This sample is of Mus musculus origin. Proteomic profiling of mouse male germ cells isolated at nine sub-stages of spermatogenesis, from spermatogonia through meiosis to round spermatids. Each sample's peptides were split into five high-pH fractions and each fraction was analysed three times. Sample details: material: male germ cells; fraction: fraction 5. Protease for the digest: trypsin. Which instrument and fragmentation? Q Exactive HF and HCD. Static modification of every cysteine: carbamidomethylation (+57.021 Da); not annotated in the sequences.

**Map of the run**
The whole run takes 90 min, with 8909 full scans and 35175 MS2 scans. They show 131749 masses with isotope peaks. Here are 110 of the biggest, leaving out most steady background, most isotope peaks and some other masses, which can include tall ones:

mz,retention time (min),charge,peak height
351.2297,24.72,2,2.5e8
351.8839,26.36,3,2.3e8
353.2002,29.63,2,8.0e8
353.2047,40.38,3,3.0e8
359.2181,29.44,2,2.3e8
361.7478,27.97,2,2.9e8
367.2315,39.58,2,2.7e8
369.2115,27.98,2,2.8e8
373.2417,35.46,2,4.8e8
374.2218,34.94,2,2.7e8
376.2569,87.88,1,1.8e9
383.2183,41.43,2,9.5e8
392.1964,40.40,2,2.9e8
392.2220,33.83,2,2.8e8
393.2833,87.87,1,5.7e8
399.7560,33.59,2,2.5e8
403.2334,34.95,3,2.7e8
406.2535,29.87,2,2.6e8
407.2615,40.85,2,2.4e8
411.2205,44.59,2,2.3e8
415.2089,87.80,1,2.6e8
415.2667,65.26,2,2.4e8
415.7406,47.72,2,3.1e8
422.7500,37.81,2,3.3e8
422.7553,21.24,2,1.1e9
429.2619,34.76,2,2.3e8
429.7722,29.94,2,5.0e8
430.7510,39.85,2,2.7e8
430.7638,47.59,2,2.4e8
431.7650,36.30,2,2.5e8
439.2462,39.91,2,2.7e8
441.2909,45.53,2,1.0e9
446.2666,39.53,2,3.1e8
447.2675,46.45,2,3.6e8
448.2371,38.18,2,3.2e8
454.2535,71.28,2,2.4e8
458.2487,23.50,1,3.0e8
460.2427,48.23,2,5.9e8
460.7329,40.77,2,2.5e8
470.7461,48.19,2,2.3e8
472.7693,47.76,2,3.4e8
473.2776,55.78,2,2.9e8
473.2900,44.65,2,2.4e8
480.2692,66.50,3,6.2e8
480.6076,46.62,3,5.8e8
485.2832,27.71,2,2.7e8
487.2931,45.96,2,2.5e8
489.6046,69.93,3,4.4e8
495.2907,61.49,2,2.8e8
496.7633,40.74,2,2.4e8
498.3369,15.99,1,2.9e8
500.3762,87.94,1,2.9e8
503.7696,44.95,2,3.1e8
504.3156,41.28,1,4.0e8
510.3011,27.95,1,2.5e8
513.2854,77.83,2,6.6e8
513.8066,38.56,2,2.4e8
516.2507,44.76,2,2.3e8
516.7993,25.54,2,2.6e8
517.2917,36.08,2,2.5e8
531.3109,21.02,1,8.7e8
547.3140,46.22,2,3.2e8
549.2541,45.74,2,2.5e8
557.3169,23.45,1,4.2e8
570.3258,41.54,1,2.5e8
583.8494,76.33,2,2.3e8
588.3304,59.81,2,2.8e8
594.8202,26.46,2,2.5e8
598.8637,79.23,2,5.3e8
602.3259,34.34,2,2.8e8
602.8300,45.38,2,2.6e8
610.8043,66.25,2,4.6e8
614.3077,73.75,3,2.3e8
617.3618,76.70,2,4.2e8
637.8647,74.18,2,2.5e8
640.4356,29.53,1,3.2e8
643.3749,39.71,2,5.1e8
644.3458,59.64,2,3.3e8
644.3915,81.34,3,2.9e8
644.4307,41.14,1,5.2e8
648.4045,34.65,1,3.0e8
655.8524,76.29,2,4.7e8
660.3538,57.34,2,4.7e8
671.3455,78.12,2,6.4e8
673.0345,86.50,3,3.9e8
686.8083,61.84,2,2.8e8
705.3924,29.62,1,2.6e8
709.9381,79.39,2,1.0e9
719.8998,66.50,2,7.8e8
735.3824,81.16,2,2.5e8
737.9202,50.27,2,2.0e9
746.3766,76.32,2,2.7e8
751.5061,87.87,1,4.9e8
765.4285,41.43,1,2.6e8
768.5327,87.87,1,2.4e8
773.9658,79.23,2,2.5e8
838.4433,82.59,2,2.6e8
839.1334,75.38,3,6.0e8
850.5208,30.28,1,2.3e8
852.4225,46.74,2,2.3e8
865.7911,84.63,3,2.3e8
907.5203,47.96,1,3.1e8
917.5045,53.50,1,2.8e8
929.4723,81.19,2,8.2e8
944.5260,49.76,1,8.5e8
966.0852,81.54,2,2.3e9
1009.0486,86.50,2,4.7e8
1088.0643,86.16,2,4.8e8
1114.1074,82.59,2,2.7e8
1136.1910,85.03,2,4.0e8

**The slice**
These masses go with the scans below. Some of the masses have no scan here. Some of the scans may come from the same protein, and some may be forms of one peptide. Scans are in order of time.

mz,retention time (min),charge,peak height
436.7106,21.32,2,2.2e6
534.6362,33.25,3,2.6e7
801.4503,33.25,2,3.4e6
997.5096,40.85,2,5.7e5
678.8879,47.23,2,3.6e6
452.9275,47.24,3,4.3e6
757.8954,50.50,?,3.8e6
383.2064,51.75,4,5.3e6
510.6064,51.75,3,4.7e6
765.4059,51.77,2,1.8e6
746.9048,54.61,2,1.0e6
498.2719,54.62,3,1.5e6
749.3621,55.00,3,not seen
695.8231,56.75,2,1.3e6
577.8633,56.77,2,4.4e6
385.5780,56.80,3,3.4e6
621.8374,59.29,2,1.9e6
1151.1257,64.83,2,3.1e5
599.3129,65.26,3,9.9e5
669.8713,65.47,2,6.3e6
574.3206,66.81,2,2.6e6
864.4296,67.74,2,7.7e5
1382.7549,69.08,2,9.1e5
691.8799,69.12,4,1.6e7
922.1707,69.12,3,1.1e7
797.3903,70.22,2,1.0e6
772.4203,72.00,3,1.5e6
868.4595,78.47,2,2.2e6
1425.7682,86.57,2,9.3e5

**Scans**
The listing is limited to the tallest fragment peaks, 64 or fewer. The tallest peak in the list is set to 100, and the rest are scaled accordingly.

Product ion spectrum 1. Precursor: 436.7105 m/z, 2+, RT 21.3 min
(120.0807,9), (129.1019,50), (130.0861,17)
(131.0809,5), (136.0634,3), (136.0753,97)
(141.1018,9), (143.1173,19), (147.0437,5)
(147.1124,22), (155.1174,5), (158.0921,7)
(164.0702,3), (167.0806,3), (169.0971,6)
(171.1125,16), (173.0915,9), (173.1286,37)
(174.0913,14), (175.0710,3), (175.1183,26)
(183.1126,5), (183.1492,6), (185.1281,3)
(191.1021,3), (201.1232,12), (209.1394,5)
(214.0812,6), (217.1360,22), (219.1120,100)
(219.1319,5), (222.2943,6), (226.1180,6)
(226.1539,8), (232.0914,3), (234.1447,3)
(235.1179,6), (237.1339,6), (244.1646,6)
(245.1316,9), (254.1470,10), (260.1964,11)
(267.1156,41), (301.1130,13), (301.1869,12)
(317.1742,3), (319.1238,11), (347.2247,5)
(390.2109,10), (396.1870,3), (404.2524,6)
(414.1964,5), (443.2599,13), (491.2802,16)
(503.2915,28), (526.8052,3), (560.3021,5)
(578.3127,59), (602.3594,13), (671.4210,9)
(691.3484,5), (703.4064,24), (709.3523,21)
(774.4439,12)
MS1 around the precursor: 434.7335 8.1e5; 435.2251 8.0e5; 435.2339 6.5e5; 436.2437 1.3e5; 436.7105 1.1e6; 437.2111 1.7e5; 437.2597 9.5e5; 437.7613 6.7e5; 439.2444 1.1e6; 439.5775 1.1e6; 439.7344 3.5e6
Fragment ions:
147.1124,y1
260.1964,y2
347.2247,y3
404.2524,y4
491.2802,y5
578.3127,y6
709.3523,y7
129.1019,y1-H2O
130.0861,y1-NH3
560.3021,y6-H2O
691.3484,y7-H2O
267.1156,a2
214.0812,SSG-H2O internal
232.0914,SSG internal
319.1238,SSGS internal
136.0753,immonium Y
Possible identities: {"YMSSGSLK": "99%"}
Source protein: Nuclear receptor-binding protein (Nrbp1, Q99J45)

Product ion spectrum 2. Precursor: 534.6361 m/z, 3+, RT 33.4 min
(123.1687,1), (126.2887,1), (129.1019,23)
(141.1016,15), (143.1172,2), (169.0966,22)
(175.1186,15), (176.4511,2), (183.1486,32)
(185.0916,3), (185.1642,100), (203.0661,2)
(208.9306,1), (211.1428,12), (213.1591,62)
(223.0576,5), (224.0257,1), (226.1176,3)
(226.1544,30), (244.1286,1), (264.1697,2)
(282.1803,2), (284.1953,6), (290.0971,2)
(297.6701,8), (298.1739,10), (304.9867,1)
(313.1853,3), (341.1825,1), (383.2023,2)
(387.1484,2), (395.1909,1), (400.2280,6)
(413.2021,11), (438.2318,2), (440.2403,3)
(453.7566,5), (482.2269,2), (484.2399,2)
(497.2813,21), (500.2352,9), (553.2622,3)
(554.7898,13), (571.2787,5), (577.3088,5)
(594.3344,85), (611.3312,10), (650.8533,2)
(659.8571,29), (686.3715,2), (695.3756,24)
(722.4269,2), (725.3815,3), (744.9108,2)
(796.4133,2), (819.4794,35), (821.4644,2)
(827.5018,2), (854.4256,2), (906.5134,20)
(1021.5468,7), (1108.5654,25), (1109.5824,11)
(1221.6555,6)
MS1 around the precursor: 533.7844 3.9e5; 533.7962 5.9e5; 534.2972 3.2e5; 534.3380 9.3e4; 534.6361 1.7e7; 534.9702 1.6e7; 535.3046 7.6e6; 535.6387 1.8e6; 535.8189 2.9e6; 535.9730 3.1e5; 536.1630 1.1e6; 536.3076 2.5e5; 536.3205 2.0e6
Fragment ions:
175.1186,y1
400.2280,y3
497.2813,y4
594.3344,y5
297.6701,y5^2
722.4269,y6
819.4794,y7
906.5134,y8
453.7566,y8^2
1021.5468,y9
1108.5654,y10
554.7898,y10^2
1221.6555,y11
611.3312,y11^2
659.8571,y12^2
440.2403,y12^3
695.3756,y13^2
744.9108,y14^2
213.1591,b2
284.1953,b3
383.2023,y3-NH3
577.3088,y5-NH3
650.8533,y12-H2O^2
686.3715,y13-H2O^2
185.1642,a2
141.1016,AP-CO internal
169.0966,AP internal
183.1486,PI-CO internal
185.0916,SP internal
203.0661,SD internal
211.1428,PI internal
226.1176,PQ internal
226.1544,PK internal
282.1803,API internal
290.0971,SDS internal
298.1739,PIS internal
313.1853,SPK internal
387.1484,SDSP internal
413.2021,PISD internal
500.2352,PISDS internal
Possible identities: {"IVAPISDSPKPPPQR": "99%"}
Source protein: 6-phosphogluconolactonase (Pgls, Q9CQ60)

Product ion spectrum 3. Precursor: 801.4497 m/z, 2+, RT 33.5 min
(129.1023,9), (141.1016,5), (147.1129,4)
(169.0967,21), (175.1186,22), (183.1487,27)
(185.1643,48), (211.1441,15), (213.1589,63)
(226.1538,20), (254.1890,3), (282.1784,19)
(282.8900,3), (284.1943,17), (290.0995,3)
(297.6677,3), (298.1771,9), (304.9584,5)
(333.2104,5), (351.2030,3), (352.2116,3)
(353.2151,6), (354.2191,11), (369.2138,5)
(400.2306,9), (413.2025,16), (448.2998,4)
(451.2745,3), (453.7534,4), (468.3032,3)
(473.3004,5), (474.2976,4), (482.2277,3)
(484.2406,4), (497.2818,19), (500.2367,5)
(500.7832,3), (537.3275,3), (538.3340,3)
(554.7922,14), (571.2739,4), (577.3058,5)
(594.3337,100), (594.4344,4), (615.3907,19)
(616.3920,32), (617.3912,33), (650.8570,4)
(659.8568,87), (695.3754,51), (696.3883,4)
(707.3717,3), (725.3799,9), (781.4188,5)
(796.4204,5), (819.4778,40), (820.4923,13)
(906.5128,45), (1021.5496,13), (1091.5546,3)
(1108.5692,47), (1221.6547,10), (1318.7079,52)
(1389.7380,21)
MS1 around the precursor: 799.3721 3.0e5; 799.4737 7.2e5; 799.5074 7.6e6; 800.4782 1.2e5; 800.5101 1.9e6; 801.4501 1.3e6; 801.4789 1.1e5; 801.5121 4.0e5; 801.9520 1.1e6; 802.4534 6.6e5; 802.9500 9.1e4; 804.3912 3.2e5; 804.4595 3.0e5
The same neutral mass as scan 2, at another charge and at about the same time. Recurring here: that scan's y5, y7, y8, y10, y10^2, y11, y12^2 and y13^2.
Fragment ions:
175.1186,y1
400.2306,y3
497.2818,y4
594.3337,y5
819.4778,y7
906.5128,y8
1108.5692,y10
554.7922,y10^2
1221.6547,y11
1318.7079,y12
659.8568,y12^2
1389.7380,y13
695.3754,y13^2
213.1589,b2
284.1943,b3
696.3883,b7
577.3058,y5-NH3
650.8570,y12-H2O^2
185.1643,a2
141.1016,AP-CO internal
169.0967,AP internal
183.1487,PI-CO internal
211.1441,PI internal
226.1538,PK internal
282.1784,API internal
290.0995,SDS internal
298.1771,PIS internal
369.2138,APIS internal
413.2025,PISD internal
500.2367,PISDS internal
Possible identities: {"IVAPISDSPKPPPQR": "99%"}
Source protein: 6-phosphogluconolactonase (Pgls, Q9CQ60)

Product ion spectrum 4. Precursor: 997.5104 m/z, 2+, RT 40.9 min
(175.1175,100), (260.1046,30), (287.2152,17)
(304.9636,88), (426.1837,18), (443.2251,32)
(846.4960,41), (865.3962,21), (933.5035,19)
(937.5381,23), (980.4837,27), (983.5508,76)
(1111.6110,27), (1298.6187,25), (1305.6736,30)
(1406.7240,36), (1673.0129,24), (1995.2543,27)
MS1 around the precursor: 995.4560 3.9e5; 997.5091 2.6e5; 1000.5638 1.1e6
Fragment ions:
175.1175,y1
846.4960,y8
983.5508,y9
1111.6110,y10
1305.6736,y12
1406.7240,y13
260.1046,b2
865.3962,b9-H2O
Possible identities: {"MQTAGVTGHQHGSILSTLR": "90%"}
Source protein: Mitochondrial coenzyme A transporter SLC25A42 (Slc25a42, Q8R0Y8)

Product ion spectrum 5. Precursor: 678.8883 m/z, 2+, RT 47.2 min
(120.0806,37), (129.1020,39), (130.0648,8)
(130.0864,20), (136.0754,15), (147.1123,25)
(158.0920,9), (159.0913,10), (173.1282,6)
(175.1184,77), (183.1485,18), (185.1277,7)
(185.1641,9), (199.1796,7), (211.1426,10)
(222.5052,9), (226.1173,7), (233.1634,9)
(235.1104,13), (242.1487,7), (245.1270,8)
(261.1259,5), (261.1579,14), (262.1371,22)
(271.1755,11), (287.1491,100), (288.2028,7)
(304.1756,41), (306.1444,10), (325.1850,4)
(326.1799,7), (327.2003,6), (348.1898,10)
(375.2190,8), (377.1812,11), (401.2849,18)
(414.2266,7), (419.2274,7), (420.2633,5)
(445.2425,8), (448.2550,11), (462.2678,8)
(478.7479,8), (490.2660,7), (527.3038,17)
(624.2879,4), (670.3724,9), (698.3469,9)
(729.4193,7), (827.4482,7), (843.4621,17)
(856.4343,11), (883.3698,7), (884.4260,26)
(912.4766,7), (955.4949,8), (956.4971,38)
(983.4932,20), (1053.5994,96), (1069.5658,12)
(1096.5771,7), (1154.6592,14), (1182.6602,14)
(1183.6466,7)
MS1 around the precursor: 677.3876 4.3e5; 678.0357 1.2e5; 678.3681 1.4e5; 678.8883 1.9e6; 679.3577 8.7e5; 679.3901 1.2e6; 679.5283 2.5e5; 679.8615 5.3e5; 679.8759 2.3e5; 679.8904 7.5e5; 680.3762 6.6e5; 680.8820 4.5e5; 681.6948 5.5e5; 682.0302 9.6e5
Fragment ions:
175.1184,y1
288.2028,y2
401.2849,y3
729.4193,y6
843.4621,y7
1053.5994,y9
527.3038,y9^2
304.1756,b2
827.4482,b7
414.2266,b7^2
956.4971,b8
478.7479,b8^2
1069.5658,b9
1182.6602,b10
158.0920,y1-NH3
271.1755,y2-NH3
287.1491,b2-NH3
1154.6592,a10
670.3724,prec-NH3^2
183.1485,PL-CO internal
211.1426,PL internal
325.1850,PLN internal
120.0806,immonium F
Possible identities: {"FRPLNQAEILR": "99%"}
Source protein: Kinesin heavy chain isoform 5A (Kif5a, P33175)

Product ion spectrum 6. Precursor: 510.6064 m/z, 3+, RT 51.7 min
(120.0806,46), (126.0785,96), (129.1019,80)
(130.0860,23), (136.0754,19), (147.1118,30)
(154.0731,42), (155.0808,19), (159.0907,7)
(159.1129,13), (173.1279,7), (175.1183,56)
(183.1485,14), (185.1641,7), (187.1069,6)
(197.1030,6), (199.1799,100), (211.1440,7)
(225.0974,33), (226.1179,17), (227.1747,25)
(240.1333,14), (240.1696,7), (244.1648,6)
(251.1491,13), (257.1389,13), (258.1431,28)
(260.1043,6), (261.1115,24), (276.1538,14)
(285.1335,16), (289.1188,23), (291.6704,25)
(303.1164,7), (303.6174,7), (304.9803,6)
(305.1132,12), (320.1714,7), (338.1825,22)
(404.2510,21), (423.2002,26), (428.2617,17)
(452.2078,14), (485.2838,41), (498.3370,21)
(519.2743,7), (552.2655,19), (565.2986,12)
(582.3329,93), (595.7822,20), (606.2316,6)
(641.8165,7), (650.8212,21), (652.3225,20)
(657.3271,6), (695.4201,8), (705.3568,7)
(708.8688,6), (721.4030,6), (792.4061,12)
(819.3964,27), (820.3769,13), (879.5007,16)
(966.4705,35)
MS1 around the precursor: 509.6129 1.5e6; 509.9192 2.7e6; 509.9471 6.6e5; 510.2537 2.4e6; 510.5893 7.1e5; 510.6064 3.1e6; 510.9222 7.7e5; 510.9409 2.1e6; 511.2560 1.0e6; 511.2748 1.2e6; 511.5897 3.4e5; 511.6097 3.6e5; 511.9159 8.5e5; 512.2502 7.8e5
Fragment ions:
147.1118,y1
276.1538,y2
404.2510,y3
519.2743,y4
705.3568,y5
819.3964,y6
966.4705,y7
552.2655,y8^2
595.7822,y9^2
652.3225,y10^2
708.8688,y11^2
227.1747,b2
129.1019,y1-H2O
130.0860,y1-NH3
258.1431,y2-H2O
199.1799,a2
320.1714,LSH-H2O internal
338.1825,LSH internal
120.0806,immonium F
159.0907,immonium W
Possible identities: {"ILLSHFNWDKEK": "99%"}
Source protein: E3 ubiquitin-protein ligase ARIH1 (Arih1, Q9Z1K5)

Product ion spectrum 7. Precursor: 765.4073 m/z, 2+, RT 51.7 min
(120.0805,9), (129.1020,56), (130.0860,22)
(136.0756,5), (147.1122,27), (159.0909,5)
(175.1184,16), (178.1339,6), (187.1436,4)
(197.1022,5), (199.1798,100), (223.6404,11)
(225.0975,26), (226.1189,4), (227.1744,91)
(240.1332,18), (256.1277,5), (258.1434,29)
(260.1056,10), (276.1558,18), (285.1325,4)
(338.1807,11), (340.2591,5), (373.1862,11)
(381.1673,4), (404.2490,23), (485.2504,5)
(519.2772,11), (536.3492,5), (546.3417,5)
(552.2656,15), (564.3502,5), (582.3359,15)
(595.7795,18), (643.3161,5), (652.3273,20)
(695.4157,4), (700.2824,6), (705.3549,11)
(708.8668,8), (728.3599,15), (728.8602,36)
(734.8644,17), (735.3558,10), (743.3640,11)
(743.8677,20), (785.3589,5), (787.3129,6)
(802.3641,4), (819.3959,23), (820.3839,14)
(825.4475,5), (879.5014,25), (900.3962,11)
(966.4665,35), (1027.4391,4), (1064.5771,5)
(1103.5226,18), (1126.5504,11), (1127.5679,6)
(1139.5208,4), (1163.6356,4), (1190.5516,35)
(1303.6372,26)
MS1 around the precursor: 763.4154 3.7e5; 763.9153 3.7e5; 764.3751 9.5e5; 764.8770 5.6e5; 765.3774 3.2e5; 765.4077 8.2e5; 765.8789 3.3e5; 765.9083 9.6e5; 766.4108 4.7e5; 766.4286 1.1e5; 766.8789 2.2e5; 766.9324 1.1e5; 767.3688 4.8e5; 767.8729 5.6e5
Same neutral mass as scan 6, at another charge and at about the same time. Shared peaks include that scan's y4, y5, y6, y7, y8^2, y9^2, y10^2 and y11^2.
Fragment ions:
147.1122,y1
276.1558,y2
404.2490,y3
519.2772,y4
705.3549,y5
819.3959,y6
966.4665,y7
1103.5226,y8
552.2656,y8^2
1190.5516,y9
595.7795,y9^2
1303.6372,y10
652.3273,y10^2
708.8668,y11^2
227.1744,b2
340.2591,b3
564.3502,b5
825.4475,b7
1126.5504,b9
129.1020,y1-H2O
130.0860,y1-NH3
258.1434,y2-H2O
802.3641,y6-NH3
643.3161,y10-H2O^2
546.3417,b5-H2O
199.1798,a2
197.1022,SH-CO internal
225.0975,SH internal
285.1325,HF internal
338.1807,LSH internal
485.2504,LSHF internal
120.0805,immonium F
159.0909,immonium W
Possible identities: {"ILLSHFNWDKEK": "99%"}
Source protein: E3 ubiquitin-protein ligase ARIH1 (Arih1, Q9Z1K5)

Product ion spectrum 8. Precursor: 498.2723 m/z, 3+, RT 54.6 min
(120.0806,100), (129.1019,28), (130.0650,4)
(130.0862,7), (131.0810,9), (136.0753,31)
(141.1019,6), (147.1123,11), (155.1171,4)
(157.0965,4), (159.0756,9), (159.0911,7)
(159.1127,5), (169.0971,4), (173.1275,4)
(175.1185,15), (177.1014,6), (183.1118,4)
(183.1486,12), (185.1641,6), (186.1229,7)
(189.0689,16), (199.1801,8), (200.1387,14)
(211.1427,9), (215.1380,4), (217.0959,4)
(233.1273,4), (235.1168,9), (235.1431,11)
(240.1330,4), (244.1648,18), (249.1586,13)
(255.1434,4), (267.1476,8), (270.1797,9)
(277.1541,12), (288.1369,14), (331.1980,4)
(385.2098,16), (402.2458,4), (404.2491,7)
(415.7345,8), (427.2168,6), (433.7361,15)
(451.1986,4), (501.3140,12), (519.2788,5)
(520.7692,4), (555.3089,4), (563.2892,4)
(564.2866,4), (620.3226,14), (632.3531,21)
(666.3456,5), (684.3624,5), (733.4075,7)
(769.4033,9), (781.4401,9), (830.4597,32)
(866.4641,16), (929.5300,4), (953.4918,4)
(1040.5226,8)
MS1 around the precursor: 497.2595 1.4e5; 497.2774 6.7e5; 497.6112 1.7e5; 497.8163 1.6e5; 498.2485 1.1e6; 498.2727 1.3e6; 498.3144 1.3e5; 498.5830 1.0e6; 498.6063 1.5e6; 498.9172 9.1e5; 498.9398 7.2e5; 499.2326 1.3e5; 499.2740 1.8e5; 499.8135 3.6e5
Fragment ions:
147.1123,y1
404.2491,y3
519.2788,y4
620.3226,y5
733.4075,y6
830.4597,y7
415.7345,y7^2
929.5300,y8
189.0689,b2
288.1369,b3
564.2866,b5
129.1019,y1-H2O
130.0862,y1-NH3
270.1797,GVI internal
427.2168,PLTD internal
555.3089,PLTDK internal
136.0753,immonium Y
Possible identities: {"MGVIYVPLTDKEK": "99%"}
Source protein: Protein-L-isoaspartate(D-aspartate) O-methyltransferase (Pcmt1, P23506)

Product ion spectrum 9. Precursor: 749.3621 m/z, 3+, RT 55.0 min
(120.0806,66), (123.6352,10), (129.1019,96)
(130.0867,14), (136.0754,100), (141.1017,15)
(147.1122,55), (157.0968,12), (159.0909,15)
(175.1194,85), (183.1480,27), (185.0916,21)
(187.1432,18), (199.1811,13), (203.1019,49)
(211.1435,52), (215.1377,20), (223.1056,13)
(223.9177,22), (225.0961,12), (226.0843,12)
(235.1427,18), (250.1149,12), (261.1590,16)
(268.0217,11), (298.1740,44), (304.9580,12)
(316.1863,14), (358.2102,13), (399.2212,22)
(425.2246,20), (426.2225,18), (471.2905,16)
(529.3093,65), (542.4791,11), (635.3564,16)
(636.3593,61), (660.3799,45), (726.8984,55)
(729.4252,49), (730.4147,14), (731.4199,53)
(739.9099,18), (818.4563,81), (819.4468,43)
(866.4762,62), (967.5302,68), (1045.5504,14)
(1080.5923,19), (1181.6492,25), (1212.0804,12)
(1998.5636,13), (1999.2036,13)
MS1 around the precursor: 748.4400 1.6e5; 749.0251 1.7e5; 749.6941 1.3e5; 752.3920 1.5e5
Fragment ions: none made
Possible identities: none found

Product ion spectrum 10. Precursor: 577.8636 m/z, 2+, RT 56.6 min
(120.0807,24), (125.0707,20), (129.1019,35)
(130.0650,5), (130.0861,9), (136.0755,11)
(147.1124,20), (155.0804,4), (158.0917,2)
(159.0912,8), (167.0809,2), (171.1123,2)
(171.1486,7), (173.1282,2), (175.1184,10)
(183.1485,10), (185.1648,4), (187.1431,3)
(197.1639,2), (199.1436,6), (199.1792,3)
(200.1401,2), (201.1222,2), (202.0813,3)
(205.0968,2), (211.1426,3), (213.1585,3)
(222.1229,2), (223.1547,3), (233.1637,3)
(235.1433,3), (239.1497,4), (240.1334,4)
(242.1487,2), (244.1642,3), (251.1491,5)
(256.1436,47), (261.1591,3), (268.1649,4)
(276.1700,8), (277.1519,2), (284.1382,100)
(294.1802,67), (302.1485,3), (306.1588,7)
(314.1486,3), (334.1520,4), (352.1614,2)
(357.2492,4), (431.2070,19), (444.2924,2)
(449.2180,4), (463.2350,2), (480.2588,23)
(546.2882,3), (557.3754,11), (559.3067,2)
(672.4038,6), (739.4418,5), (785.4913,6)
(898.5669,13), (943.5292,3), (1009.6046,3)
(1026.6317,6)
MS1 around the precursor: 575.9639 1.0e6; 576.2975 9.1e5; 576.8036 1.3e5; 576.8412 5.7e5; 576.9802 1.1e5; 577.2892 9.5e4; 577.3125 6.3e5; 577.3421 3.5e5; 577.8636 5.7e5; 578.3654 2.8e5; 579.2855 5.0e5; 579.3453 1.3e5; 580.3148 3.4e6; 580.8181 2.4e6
Fragment ions:
175.1184,y1
444.2924,y4
557.3754,y5
672.4038,y6
785.4913,y7
898.5669,y8
1026.6317,y9
158.0917,y1-NH3
1009.6046,y9-NH3
239.1497,b2-H2O
240.1334,b2-NH3
Possible identities: {"KQLIDLGIVR": "90%"}
Source protein: Predicted gene 45194 (Gm45194, A0A140LJG2)

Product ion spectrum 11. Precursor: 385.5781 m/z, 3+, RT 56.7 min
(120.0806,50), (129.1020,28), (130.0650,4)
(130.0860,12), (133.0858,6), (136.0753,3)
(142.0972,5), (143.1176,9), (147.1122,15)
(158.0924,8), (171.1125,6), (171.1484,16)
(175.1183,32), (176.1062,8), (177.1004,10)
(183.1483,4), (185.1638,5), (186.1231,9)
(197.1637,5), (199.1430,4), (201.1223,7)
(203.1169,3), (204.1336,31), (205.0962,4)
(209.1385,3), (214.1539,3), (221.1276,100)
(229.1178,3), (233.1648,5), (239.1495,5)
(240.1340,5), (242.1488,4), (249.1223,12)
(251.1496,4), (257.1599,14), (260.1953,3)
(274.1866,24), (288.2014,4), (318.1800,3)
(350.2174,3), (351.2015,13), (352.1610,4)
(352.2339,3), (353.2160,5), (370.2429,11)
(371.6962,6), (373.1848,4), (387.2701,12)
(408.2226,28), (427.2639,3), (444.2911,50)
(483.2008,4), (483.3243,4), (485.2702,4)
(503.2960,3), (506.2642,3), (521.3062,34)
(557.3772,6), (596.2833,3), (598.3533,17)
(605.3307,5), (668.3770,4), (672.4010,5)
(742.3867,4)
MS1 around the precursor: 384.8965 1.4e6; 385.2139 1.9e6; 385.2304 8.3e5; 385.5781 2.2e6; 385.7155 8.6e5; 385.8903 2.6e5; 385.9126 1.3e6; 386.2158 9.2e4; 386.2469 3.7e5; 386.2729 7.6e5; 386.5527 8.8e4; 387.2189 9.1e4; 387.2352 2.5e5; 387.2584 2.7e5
Same neutral mass as scan 10, in a different charge state and at about the same time. The peaks in common include scan 10's y1, y4, y5 and y6.
Fragment ions:
175.1183,y1
274.1866,y2
387.2701,y3
444.2911,y4
557.3772,y5
672.4010,y6
257.1599,b2
370.2429,b3
483.3243,b4
598.3533,b5
158.0924,y1-NH3
427.2639,y4-NH3
239.1495,b2-H2O
240.1340,b2-NH3
120.0806,b2-H2O^2
352.2339,b3-H2O
353.2160,b3-NH3
233.1648,b4-H2O^2
Possible identities: {"KQLIDLGIVR": "99%"}
Source protein: Predicted gene 45194 (Gm45194, A0A140LJG2)

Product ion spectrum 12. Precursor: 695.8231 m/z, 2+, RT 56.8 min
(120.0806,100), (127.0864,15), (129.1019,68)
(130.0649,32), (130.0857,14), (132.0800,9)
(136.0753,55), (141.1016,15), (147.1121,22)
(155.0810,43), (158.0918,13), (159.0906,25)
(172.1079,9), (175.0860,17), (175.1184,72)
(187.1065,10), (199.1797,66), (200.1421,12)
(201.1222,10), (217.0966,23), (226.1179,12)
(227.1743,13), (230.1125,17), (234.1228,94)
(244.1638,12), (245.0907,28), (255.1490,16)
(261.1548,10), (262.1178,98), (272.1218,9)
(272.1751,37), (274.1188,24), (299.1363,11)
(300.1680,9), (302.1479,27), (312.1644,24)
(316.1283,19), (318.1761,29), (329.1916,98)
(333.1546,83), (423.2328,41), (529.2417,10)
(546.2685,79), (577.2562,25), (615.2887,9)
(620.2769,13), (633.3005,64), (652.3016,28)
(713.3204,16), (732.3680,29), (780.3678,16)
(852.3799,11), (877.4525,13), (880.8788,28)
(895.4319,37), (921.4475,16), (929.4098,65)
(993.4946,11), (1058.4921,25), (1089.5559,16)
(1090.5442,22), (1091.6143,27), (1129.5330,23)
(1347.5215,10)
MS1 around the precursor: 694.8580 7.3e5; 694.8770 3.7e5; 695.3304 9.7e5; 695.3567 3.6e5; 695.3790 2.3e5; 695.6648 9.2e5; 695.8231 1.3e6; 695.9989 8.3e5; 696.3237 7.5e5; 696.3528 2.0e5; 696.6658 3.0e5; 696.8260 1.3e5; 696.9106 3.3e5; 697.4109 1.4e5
Fragment ions:
147.1121,y1
261.1548,y2
318.1761,y3
546.2685,y5
633.3005,y6
732.3680,y7
895.4319,y8
1058.4921,y9
1129.5330,y10
262.1178,b2
333.1546,b3
129.1019,y1-H2O
130.0857,y1-NH3
300.1680,y3-H2O
529.2417,y5-NH3
615.2887,y6-H2O
245.0907,b2-NH3
316.1283,b3-NH3
234.1228,a2
187.1065,VS internal
120.0806,immonium F
136.0753,immonium Y
Possible identities: {"NFAYYVSPMGNK": "99%"}
Source protein: Putative ATP-dependent RNA helicase TDRD12 (Tdrd12, Q9CWU0)

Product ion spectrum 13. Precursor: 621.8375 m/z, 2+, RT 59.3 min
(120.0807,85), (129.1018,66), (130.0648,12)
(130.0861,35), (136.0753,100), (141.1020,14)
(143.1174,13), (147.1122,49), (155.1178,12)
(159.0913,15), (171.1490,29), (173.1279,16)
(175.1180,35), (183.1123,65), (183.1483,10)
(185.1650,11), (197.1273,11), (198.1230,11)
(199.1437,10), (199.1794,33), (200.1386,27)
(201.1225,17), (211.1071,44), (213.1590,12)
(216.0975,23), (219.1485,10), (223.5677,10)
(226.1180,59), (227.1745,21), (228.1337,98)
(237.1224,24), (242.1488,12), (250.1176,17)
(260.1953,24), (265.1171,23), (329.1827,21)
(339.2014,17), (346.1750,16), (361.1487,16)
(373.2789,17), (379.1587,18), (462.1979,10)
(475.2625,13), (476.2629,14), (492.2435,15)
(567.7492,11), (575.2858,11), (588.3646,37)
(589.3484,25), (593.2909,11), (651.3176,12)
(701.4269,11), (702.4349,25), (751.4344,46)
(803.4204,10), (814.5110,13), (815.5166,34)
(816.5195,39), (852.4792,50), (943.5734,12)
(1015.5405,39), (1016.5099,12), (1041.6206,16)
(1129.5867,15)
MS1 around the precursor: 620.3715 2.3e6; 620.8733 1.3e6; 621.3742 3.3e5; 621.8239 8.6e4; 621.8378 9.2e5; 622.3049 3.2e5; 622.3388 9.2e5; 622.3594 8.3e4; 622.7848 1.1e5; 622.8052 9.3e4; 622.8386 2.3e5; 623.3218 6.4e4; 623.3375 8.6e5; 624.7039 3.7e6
Fragment ions:
147.1122,y1
260.1953,y2
373.2789,y3
588.3646,y5
751.4344,y6
852.4792,y7
1015.5405,y8
1129.5867,y9
228.1337,b2
492.2435,b4
129.1018,y1-H2O
130.0861,y1-NH3
211.1071,b2-NH3
200.1386,a2
329.1827,SQL internal
361.1487,NYT-H2O internal
379.1587,NYT internal
136.0753,immonium Y
Possible identities: {"LNYTYSQLLK": "99%"}
Source protein: Girdin (Ccdc88a, Q5SNZ0)

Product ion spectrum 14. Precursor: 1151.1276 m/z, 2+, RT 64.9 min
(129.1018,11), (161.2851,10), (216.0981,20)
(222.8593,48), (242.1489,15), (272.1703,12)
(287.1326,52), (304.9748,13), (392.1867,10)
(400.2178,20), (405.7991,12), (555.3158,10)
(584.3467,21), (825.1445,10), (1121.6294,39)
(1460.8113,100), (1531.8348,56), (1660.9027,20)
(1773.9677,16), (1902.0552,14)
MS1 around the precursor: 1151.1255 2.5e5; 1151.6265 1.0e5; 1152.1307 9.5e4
Fragment ions:
272.1703,y2
584.3467,y5
1121.6294,y10
1460.8113,y13
1531.8348,y14
1660.9027,y15
1773.9677,y16
1902.0552,y17
216.0981,b2
287.1326,b3
400.2178,b4
242.1489,LQ internal
Possible identities: {"SQALQLEAPELPVQVNPSKPR": "99%"}
Source protein: Selenoprotein H (Selenoh, Q3UQA7)

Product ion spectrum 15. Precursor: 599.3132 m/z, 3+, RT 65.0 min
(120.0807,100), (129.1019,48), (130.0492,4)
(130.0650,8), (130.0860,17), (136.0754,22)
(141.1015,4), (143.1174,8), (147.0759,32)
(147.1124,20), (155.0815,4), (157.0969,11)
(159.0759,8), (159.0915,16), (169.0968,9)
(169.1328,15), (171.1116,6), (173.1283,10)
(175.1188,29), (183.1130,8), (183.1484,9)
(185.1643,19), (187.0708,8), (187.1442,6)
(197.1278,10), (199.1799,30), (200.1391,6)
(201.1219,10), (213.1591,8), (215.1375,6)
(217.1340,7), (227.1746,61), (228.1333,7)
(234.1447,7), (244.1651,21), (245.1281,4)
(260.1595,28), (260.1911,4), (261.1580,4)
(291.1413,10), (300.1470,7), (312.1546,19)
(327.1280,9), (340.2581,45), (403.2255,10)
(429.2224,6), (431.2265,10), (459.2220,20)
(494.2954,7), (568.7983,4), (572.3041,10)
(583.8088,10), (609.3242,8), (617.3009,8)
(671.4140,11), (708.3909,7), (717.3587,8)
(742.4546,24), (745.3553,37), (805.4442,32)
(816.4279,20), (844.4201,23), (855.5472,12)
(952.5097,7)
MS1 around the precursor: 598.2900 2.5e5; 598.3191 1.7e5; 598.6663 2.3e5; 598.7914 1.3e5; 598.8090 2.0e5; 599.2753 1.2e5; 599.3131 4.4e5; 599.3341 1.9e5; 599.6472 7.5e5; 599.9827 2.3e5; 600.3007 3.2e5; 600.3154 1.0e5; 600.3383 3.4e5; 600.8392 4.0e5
Fragment ions:
147.1124,y1
234.1447,y2
494.2954,y4
609.3242,y5
708.3909,y6
805.4442,y7
403.2255,y7^2
952.5097,y8
429.2224,b4
617.3009,b6
745.3553,b7
844.4201,b8
129.1019,y1-H2O
130.0860,y1-NH3
300.1470,b6-H2O^2
717.3587,a7
816.4279,a8
312.1546,PVD internal
459.2220,FPVD internal
572.3041,PVDFI internal
120.0807,immonium F
Possible identities: {"RGQSSTQVFPVDFISK": "99%"}
Source protein: Predicted gene, 61610 (Gm61610, A0ABA7IXF1)

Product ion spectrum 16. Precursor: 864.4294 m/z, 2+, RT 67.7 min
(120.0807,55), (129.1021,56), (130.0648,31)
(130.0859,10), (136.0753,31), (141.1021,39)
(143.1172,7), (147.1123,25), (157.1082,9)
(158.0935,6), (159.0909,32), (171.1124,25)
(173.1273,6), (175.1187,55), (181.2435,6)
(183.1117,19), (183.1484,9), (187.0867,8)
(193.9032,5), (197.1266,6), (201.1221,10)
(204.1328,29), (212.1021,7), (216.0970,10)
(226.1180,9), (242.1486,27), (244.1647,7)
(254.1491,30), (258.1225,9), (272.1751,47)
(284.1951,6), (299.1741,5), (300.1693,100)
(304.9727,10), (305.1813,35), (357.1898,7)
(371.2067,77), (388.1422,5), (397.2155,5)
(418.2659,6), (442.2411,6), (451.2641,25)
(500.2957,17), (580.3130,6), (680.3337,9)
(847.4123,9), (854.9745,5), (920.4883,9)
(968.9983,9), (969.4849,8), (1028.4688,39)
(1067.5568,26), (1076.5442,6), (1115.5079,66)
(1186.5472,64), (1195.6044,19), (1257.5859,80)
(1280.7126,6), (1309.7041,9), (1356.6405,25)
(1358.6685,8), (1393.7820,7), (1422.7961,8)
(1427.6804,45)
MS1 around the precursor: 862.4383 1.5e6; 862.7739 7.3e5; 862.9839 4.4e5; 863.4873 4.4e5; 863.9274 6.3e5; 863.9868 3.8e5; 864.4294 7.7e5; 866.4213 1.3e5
Fragment ions:
175.1187,y1
451.2641,y3
680.3337,y6
1028.4688,y9
1115.5079,y10
1186.5472,y11
1257.5859,y12
1356.6405,y13
1427.6804,y14
300.1693,b2
371.2067,b3
157.1082,y1-H2O
158.0935,y1-NH3
847.4123,y8-H2O
272.1751,a2
143.1172,AV-CO internal
171.1124,AV internal
242.1486,AVA internal
258.1225,WA internal
357.1898,WAV internal
136.0753,immonium Y
159.0909,immonium W
Possible identities: {"LWAVAASYGQGGDLYR picked at isotope +1": "99%"}
Source protein: RNA polymerase II-associated protein 1 (Rpap1, Q80TE0)

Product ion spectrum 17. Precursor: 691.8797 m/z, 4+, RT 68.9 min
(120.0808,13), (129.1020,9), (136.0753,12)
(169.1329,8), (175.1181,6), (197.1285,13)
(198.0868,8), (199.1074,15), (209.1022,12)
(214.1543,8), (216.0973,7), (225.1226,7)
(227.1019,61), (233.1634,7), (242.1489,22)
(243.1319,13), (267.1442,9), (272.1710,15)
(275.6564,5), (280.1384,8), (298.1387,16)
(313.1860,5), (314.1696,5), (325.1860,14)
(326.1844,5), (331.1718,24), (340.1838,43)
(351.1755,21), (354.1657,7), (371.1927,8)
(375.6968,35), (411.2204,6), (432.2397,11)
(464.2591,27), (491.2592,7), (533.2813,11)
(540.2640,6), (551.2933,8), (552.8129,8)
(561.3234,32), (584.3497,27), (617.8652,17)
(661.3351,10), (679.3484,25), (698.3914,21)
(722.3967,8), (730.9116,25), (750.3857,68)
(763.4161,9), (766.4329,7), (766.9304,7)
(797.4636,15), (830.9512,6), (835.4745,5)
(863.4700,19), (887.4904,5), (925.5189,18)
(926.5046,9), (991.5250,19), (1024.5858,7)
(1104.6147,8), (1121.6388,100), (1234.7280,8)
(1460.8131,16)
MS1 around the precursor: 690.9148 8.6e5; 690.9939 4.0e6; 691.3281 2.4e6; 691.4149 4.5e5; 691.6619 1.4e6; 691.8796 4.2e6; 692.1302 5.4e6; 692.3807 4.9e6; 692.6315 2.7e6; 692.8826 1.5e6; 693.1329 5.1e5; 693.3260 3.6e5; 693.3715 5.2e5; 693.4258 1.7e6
Against scan 14, this peptide measures about 463.25 Da heavier. Shared peaks include scan 14's y2, y5, y10 and y13. Shifted by that mass: scan 14's b2 to 679.3484 (b7 here), b3 to 750.3857 (b8 here), b4 to 863.4700 (b9 here).
Fragment ions:
175.1181,y1
272.1710,y2
584.3497,y5
698.3914,y6
797.4636,y7
925.5189,y8
1024.5858,y9
1121.6388,y10
561.3234,y10^2
1234.7280,y11
617.8652,y11^2
1460.8131,y13
730.9116,y13^2
766.4329,y14^2
830.9512,y15^2
887.4904,y16^2
209.1022,b2
280.1384,b3
351.1755,b4
464.2591,b5
551.2933,b6
679.3484,b7
750.3857,b8
375.6968,b8^2
863.4700,b9
432.2397,b9^2
991.5250,b10
1104.6147,b11
552.8129,b11^2
722.3967,y13-NH3^2
533.2813,b6-H2O
267.1442,b6-H2O^2
661.3351,b7-H2O
331.1718,b7-H2O^2
835.4745,a9
169.1329,PV-CO internal
197.1285,PV internal
198.0868,SQ-H2O internal
199.1074,PE-CO internal
214.1543,LQ-CO internal
216.0973,SQ internal
225.1226,LE-H2O internal
227.1019,PE internal
242.1489,LQ internal
243.1319,LE internal
298.1387,EAP internal
313.1860,QAL internal
314.1696,LEA internal
325.1860,PVQ internal
340.1838,PEL internal
371.1927,QLE internal
411.2204,LEAP internal
766.9304,y14^2 isotope
Possible identities: {"HAAALSQALQLEAPELPVQVNPSKPR": "99%"}
Source protein: Selenoprotein H (Selenoh, Q3UQA7)

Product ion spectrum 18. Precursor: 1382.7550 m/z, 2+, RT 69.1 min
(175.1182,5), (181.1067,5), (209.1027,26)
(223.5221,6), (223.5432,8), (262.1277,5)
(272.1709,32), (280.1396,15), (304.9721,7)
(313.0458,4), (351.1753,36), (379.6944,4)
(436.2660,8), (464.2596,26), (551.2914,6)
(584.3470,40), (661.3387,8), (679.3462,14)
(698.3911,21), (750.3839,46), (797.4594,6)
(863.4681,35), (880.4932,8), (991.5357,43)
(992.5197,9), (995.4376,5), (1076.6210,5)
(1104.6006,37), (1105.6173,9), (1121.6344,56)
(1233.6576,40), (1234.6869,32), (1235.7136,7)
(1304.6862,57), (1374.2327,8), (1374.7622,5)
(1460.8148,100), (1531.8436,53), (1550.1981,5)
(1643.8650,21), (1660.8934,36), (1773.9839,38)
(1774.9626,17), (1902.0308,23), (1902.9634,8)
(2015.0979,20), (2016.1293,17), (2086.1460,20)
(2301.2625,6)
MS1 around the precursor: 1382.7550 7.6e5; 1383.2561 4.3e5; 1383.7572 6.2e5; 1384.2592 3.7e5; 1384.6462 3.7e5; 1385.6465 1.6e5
The same neutral mass as scan 17, in a different charge state and at about the same time. Recurring here: that scan's b11, y1, y2, y5, y6, y7, y10 and y13.
Fragment ions:
175.1182,y1
272.1709,y2
584.3470,y5
698.3911,y6
797.4594,y7
1121.6344,y10
1460.8148,y13
1531.8436,y14
1660.8934,y15
1773.9839,y16
1902.0308,y17
2015.0979,y18
2086.1460,y19
2301.2625,y21
209.1027,b2
280.1396,b3
351.1753,b4
464.2596,b5
551.2914,b6
679.3462,b7
750.3839,b8
863.4681,b9
991.5357,b10
1104.6006,b11
1233.6576,b12
1304.6862,b13
1643.8650,b16
1234.6869,y23-NH3^2
262.1277,b3-H2O
661.3387,b7-H2O
181.1067,a2
436.2660,a5
1076.6210,a11
1374.2327,prec-NH3^2
Possible identities: {"HAAALSQALQLEAPELPVQVNPSKPR": "99%"}
Source protein: Selenoprotein H (Selenoh, Q3UQA7)

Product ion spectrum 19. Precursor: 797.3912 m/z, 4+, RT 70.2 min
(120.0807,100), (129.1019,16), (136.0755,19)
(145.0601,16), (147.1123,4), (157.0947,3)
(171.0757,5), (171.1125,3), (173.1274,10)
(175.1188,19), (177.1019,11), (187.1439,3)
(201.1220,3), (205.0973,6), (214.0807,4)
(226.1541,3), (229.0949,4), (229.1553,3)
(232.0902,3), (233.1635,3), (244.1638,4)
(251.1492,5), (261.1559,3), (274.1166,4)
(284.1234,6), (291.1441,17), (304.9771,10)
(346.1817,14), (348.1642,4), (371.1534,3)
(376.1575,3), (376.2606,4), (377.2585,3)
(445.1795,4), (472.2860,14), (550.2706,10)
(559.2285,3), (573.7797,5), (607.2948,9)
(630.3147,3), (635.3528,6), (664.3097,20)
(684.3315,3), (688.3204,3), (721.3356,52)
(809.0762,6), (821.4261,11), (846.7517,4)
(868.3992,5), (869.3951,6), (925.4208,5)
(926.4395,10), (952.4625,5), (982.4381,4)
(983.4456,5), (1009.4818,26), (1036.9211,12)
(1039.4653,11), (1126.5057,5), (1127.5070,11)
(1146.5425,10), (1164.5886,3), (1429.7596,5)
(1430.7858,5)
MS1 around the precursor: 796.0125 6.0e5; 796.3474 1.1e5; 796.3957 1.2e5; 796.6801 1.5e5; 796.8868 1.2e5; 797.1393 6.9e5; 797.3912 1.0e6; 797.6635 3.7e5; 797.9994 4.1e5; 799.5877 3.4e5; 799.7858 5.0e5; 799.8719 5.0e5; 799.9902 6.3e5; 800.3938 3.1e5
Fragment ions:
175.1188,y1
472.2860,y4
635.3528,y5
821.4261,y6
952.4625,y7
1009.4818,y8
1146.5425,y9
573.7797,y9^2
630.3147,y10^2
145.0601,b2
232.0902,b3
214.0807,b3-H2O
284.1234,PAD internal
371.1534,SPAD internal
136.0755,immonium Y
Possible identities: {"SGSTDSLNPRPQTTISPADLHGMWYPTVR picked at isotope +2": "90%"}
Source protein: Conserved oligomeric Golgi complex subunit 3 (Cog3, Q8CI04)

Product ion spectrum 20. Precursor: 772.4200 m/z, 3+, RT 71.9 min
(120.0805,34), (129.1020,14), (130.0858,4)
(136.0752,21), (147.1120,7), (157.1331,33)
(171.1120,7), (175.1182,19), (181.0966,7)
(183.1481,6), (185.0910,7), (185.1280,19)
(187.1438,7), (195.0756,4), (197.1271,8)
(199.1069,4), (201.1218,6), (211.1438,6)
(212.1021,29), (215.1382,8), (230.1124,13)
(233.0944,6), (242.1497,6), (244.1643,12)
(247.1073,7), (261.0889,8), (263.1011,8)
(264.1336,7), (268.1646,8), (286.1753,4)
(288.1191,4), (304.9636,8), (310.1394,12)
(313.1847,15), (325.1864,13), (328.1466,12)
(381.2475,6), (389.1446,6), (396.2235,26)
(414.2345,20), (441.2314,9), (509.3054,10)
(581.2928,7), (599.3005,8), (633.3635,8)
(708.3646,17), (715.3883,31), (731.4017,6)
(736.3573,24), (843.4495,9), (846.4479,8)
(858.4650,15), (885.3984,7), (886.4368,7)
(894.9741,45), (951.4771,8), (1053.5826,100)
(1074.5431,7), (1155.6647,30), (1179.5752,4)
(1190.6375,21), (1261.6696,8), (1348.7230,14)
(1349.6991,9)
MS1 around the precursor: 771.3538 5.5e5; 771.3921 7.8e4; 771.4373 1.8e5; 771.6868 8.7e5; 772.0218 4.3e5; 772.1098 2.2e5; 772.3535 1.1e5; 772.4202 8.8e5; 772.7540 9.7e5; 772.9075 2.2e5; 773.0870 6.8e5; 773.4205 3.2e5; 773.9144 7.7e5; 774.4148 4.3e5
Fragment ions:
175.1182,y1
715.3883,y6
843.4495,y7
1053.5826,y9
1190.6375,y10
1261.6696,y11
1348.7230,y12
731.4017,y13^2
846.4479,y15^2
894.9741,y16^2
185.1280,b2
313.1847,b3
414.2345,b4
396.2235,b4-H2O
509.3054,b5-H2O
157.1331,a2
171.1120,PT-CO internal
181.0966,PT-H2O internal
183.1481,LP-CO internal
187.1438,TL-CO internal
197.1271,TL-H2O internal
199.1069,PT internal
201.1218,LS internal
211.1438,LP internal
212.1021,QT-H2O internal
215.1382,TL internal
230.1124,QT internal
242.1497,LQ internal
310.1394,PTE-H2O internal
328.1466,PTE internal
441.2314,LPTE internal
599.3005,PTELSA internal
Possible identities: {"ALQTLPTELSAHPLQPLAMQR": "99%"}
Source protein: RNA polymerase II-associated protein 1 (Rpap1, Q80TE0)

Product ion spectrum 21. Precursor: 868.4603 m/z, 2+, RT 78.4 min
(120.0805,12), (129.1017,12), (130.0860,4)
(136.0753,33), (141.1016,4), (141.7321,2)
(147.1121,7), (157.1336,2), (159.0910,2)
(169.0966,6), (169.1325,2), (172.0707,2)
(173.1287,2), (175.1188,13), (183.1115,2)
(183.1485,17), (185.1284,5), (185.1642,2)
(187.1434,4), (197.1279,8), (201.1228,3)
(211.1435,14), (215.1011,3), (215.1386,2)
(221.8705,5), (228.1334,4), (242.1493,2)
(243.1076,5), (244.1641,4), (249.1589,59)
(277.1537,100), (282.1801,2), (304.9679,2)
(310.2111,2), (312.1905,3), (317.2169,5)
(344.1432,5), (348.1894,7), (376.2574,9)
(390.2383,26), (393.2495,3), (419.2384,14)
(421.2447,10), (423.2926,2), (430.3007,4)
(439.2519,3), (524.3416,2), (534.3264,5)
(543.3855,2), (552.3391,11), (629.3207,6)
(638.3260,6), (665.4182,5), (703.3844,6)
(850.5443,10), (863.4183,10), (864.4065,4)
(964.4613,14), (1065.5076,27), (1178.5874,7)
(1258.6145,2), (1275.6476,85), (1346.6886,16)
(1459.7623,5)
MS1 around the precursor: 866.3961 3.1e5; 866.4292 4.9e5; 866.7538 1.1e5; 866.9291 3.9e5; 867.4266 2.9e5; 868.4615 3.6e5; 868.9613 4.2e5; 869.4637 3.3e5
Fragment ions:
175.1188,y1
419.2384,y3
703.3844,y6
863.4183,y7
964.4613,y8
1065.5076,y9
1178.5874,y10
1275.6476,y11
638.3260,y11^2
1346.6886,y12
1459.7623,y13
277.1537,b2
390.2383,b3
1258.6145,y11-NH3
629.3207,y11-H2O^2
249.1589,a2
141.1016,AP-CO internal
157.1336,LA-CO internal
169.0966,AP internal
172.0707,GN internal
183.1485,PL-CO internal
185.1284,LA internal
187.1434,LT-CO internal
197.1279,LT-H2O internal
211.1435,PL internal
215.1386,LT internal
228.1334,NL internal
282.1801,LAP internal
312.1905,PLT internal
348.1894,YLA internal
120.0805,immonium F
136.0753,immonium Y
Possible identities: {"LYLAPLTTCGNLPFR": "99%"}
Source protein: tRNA-dihydrouridine(47) synthase [NAD(P)(+)]-like (Dus3l, Q91XI1)

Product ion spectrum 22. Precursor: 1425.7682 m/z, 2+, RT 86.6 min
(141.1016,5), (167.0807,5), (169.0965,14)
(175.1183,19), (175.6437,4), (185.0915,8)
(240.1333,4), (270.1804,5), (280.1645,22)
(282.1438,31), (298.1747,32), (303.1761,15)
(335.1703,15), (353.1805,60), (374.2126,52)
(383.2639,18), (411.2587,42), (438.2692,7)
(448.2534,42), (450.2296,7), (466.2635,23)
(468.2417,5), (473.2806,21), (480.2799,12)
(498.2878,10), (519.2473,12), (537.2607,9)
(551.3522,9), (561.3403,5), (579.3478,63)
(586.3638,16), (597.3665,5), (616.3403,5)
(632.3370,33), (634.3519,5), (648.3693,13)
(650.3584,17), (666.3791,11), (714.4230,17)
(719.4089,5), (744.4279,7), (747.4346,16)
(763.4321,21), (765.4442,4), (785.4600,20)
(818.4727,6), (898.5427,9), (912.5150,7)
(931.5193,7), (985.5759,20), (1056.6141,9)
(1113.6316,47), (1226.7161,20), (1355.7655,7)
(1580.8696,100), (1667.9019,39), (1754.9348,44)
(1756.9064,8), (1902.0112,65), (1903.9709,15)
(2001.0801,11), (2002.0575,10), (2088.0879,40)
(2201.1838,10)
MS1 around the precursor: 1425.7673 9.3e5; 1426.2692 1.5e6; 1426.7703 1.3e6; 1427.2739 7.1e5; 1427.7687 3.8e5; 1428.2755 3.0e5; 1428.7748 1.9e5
Fragment ions:
175.1183,y1
303.1761,y2
374.2126,y3
473.2806,y4
586.3638,y5
714.4230,y6
785.4600,y7
898.5427,y8
985.5759,y9
1056.6141,y10
1113.6316,y11
1226.7161,y12
1355.7655,y13
1580.8696,y15
1667.9019,y16
1754.9348,y17
1902.0112,y18
2001.0801,y19
2088.0879,y20
2201.1838,y21
185.0915,b2
282.1438,b3
353.1805,b4
450.2296,b5
537.2607,b6
763.4321,b8
167.0807,b2-H2O
335.1703,b4-H2O
632.3370,b7-H2O
931.5193,b10-H2O
141.1016,AP-CO internal
169.0965,AP internal
240.1333,APA internal
280.1645,PSL-H2O internal
298.1747,PSL internal
411.2587,PSLI internal
466.2635,PAPSL internal
468.2417,PQEL internal
498.2878,PSLIS internal
579.3478,PAPSLI internal
Possible identities: {"[+42.0106]-AAPAPSLISVFSSPQELGASLAQLVAQR": "99%"}
Source protein: 6-phosphogluconolactonase (Pgls, Q9CQ60)

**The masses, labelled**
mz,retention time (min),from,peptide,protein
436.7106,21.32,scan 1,YMSSGSLK,Nrbp1
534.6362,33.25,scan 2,IVAPISDSPKPPPQR,Pgls
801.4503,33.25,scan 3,IVAPISDSPKPPPQR,Pgls
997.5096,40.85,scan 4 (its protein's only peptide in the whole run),MQTAGVTGHQHGSILSTLR,Slc25a42 (rests on one peptide)
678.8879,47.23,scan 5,FRPLNQAEILR,Kif5a
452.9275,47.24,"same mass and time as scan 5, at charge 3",FRPLNQAEILR,Kif5a
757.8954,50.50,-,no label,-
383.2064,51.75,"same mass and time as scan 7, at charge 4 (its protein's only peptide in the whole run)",ILLSHFNWDKEK,Arih1 (rests on one peptide)
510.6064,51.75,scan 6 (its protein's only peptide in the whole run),ILLSHFNWDKEK,Arih1 (rests on one peptide)
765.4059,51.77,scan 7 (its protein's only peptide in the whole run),ILLSHFNWDKEK,Arih1 (rests on one peptide)
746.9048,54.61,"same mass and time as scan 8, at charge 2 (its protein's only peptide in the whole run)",MGVIYVPLTDKEK,Pcmt1 (rests on one peptide)
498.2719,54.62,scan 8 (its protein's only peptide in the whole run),MGVIYVPLTDKEK,Pcmt1 (rests on one peptide)
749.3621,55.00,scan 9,no label,-
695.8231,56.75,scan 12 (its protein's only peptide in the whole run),NFAYYVSPMGNK,Tdrd12 (rests on one peptide)
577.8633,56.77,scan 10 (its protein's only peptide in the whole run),KQLIDLGIVR,Predicted gene 45194 (A0A140LJG2) (rests on one peptide)
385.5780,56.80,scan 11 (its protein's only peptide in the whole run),KQLIDLGIVR,Predicted gene 45194 (A0A140LJG2) (rests on one peptide)
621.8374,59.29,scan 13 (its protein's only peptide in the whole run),LNYTYSQLLK,Ccdc88a (rests on one peptide)
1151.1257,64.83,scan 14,SQALQLEAPELPVQVNPSKPR,Selenoh
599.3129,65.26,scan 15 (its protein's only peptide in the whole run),RGQSSTQVFPVDFISK,"Predicted gene, 61610 (A0ABA7IXF1) (rests on one peptide)"
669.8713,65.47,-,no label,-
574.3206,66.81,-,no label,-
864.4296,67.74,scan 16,LWAVAASYGQGGDLYR picked at isotope +1,Rpap1
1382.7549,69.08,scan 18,HAAALSQALQLEAPELPVQVNPSKPR,Selenoh
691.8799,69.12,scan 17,HAAALSQALQLEAPELPVQVNPSKPR,Selenoh
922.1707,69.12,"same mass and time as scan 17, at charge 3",HAAALSQALQLEAPELPVQVNPSKPR,Selenoh
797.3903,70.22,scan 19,SGSTDSLNPRPQTTISPADLHGMWYPTVR picked at isotope +2,Cog3
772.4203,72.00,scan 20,ALQTLPTELSAHPLQPLAMQR,Rpap1
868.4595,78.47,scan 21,LYLAPLTTCGNLPFR,Dus3l
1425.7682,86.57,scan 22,[+42.0106]-AAPAPSLISVFSSPQELGASLAQLVAQR,Pgls

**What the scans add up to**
- Scans 2, 3 and 22: 2 peptides of 6-phosphogluconolactonase (Pgls, Q9CQ60). These scans cover residues 2-29 and 171-185 of its 257 residues.
- Scans 14, 17 and 18: 2 peptides of Selenoprotein H (Selenoh, Q3UQA7). These scans cover residues 44-69 of its 116 residues.
- Scans 16 and 20: 2 peptides of RNA polymerase II-associated protein 1 (Rpap1, Q80TE0). These scans cover residues 693-708 and 717-737 of its 1409 residues.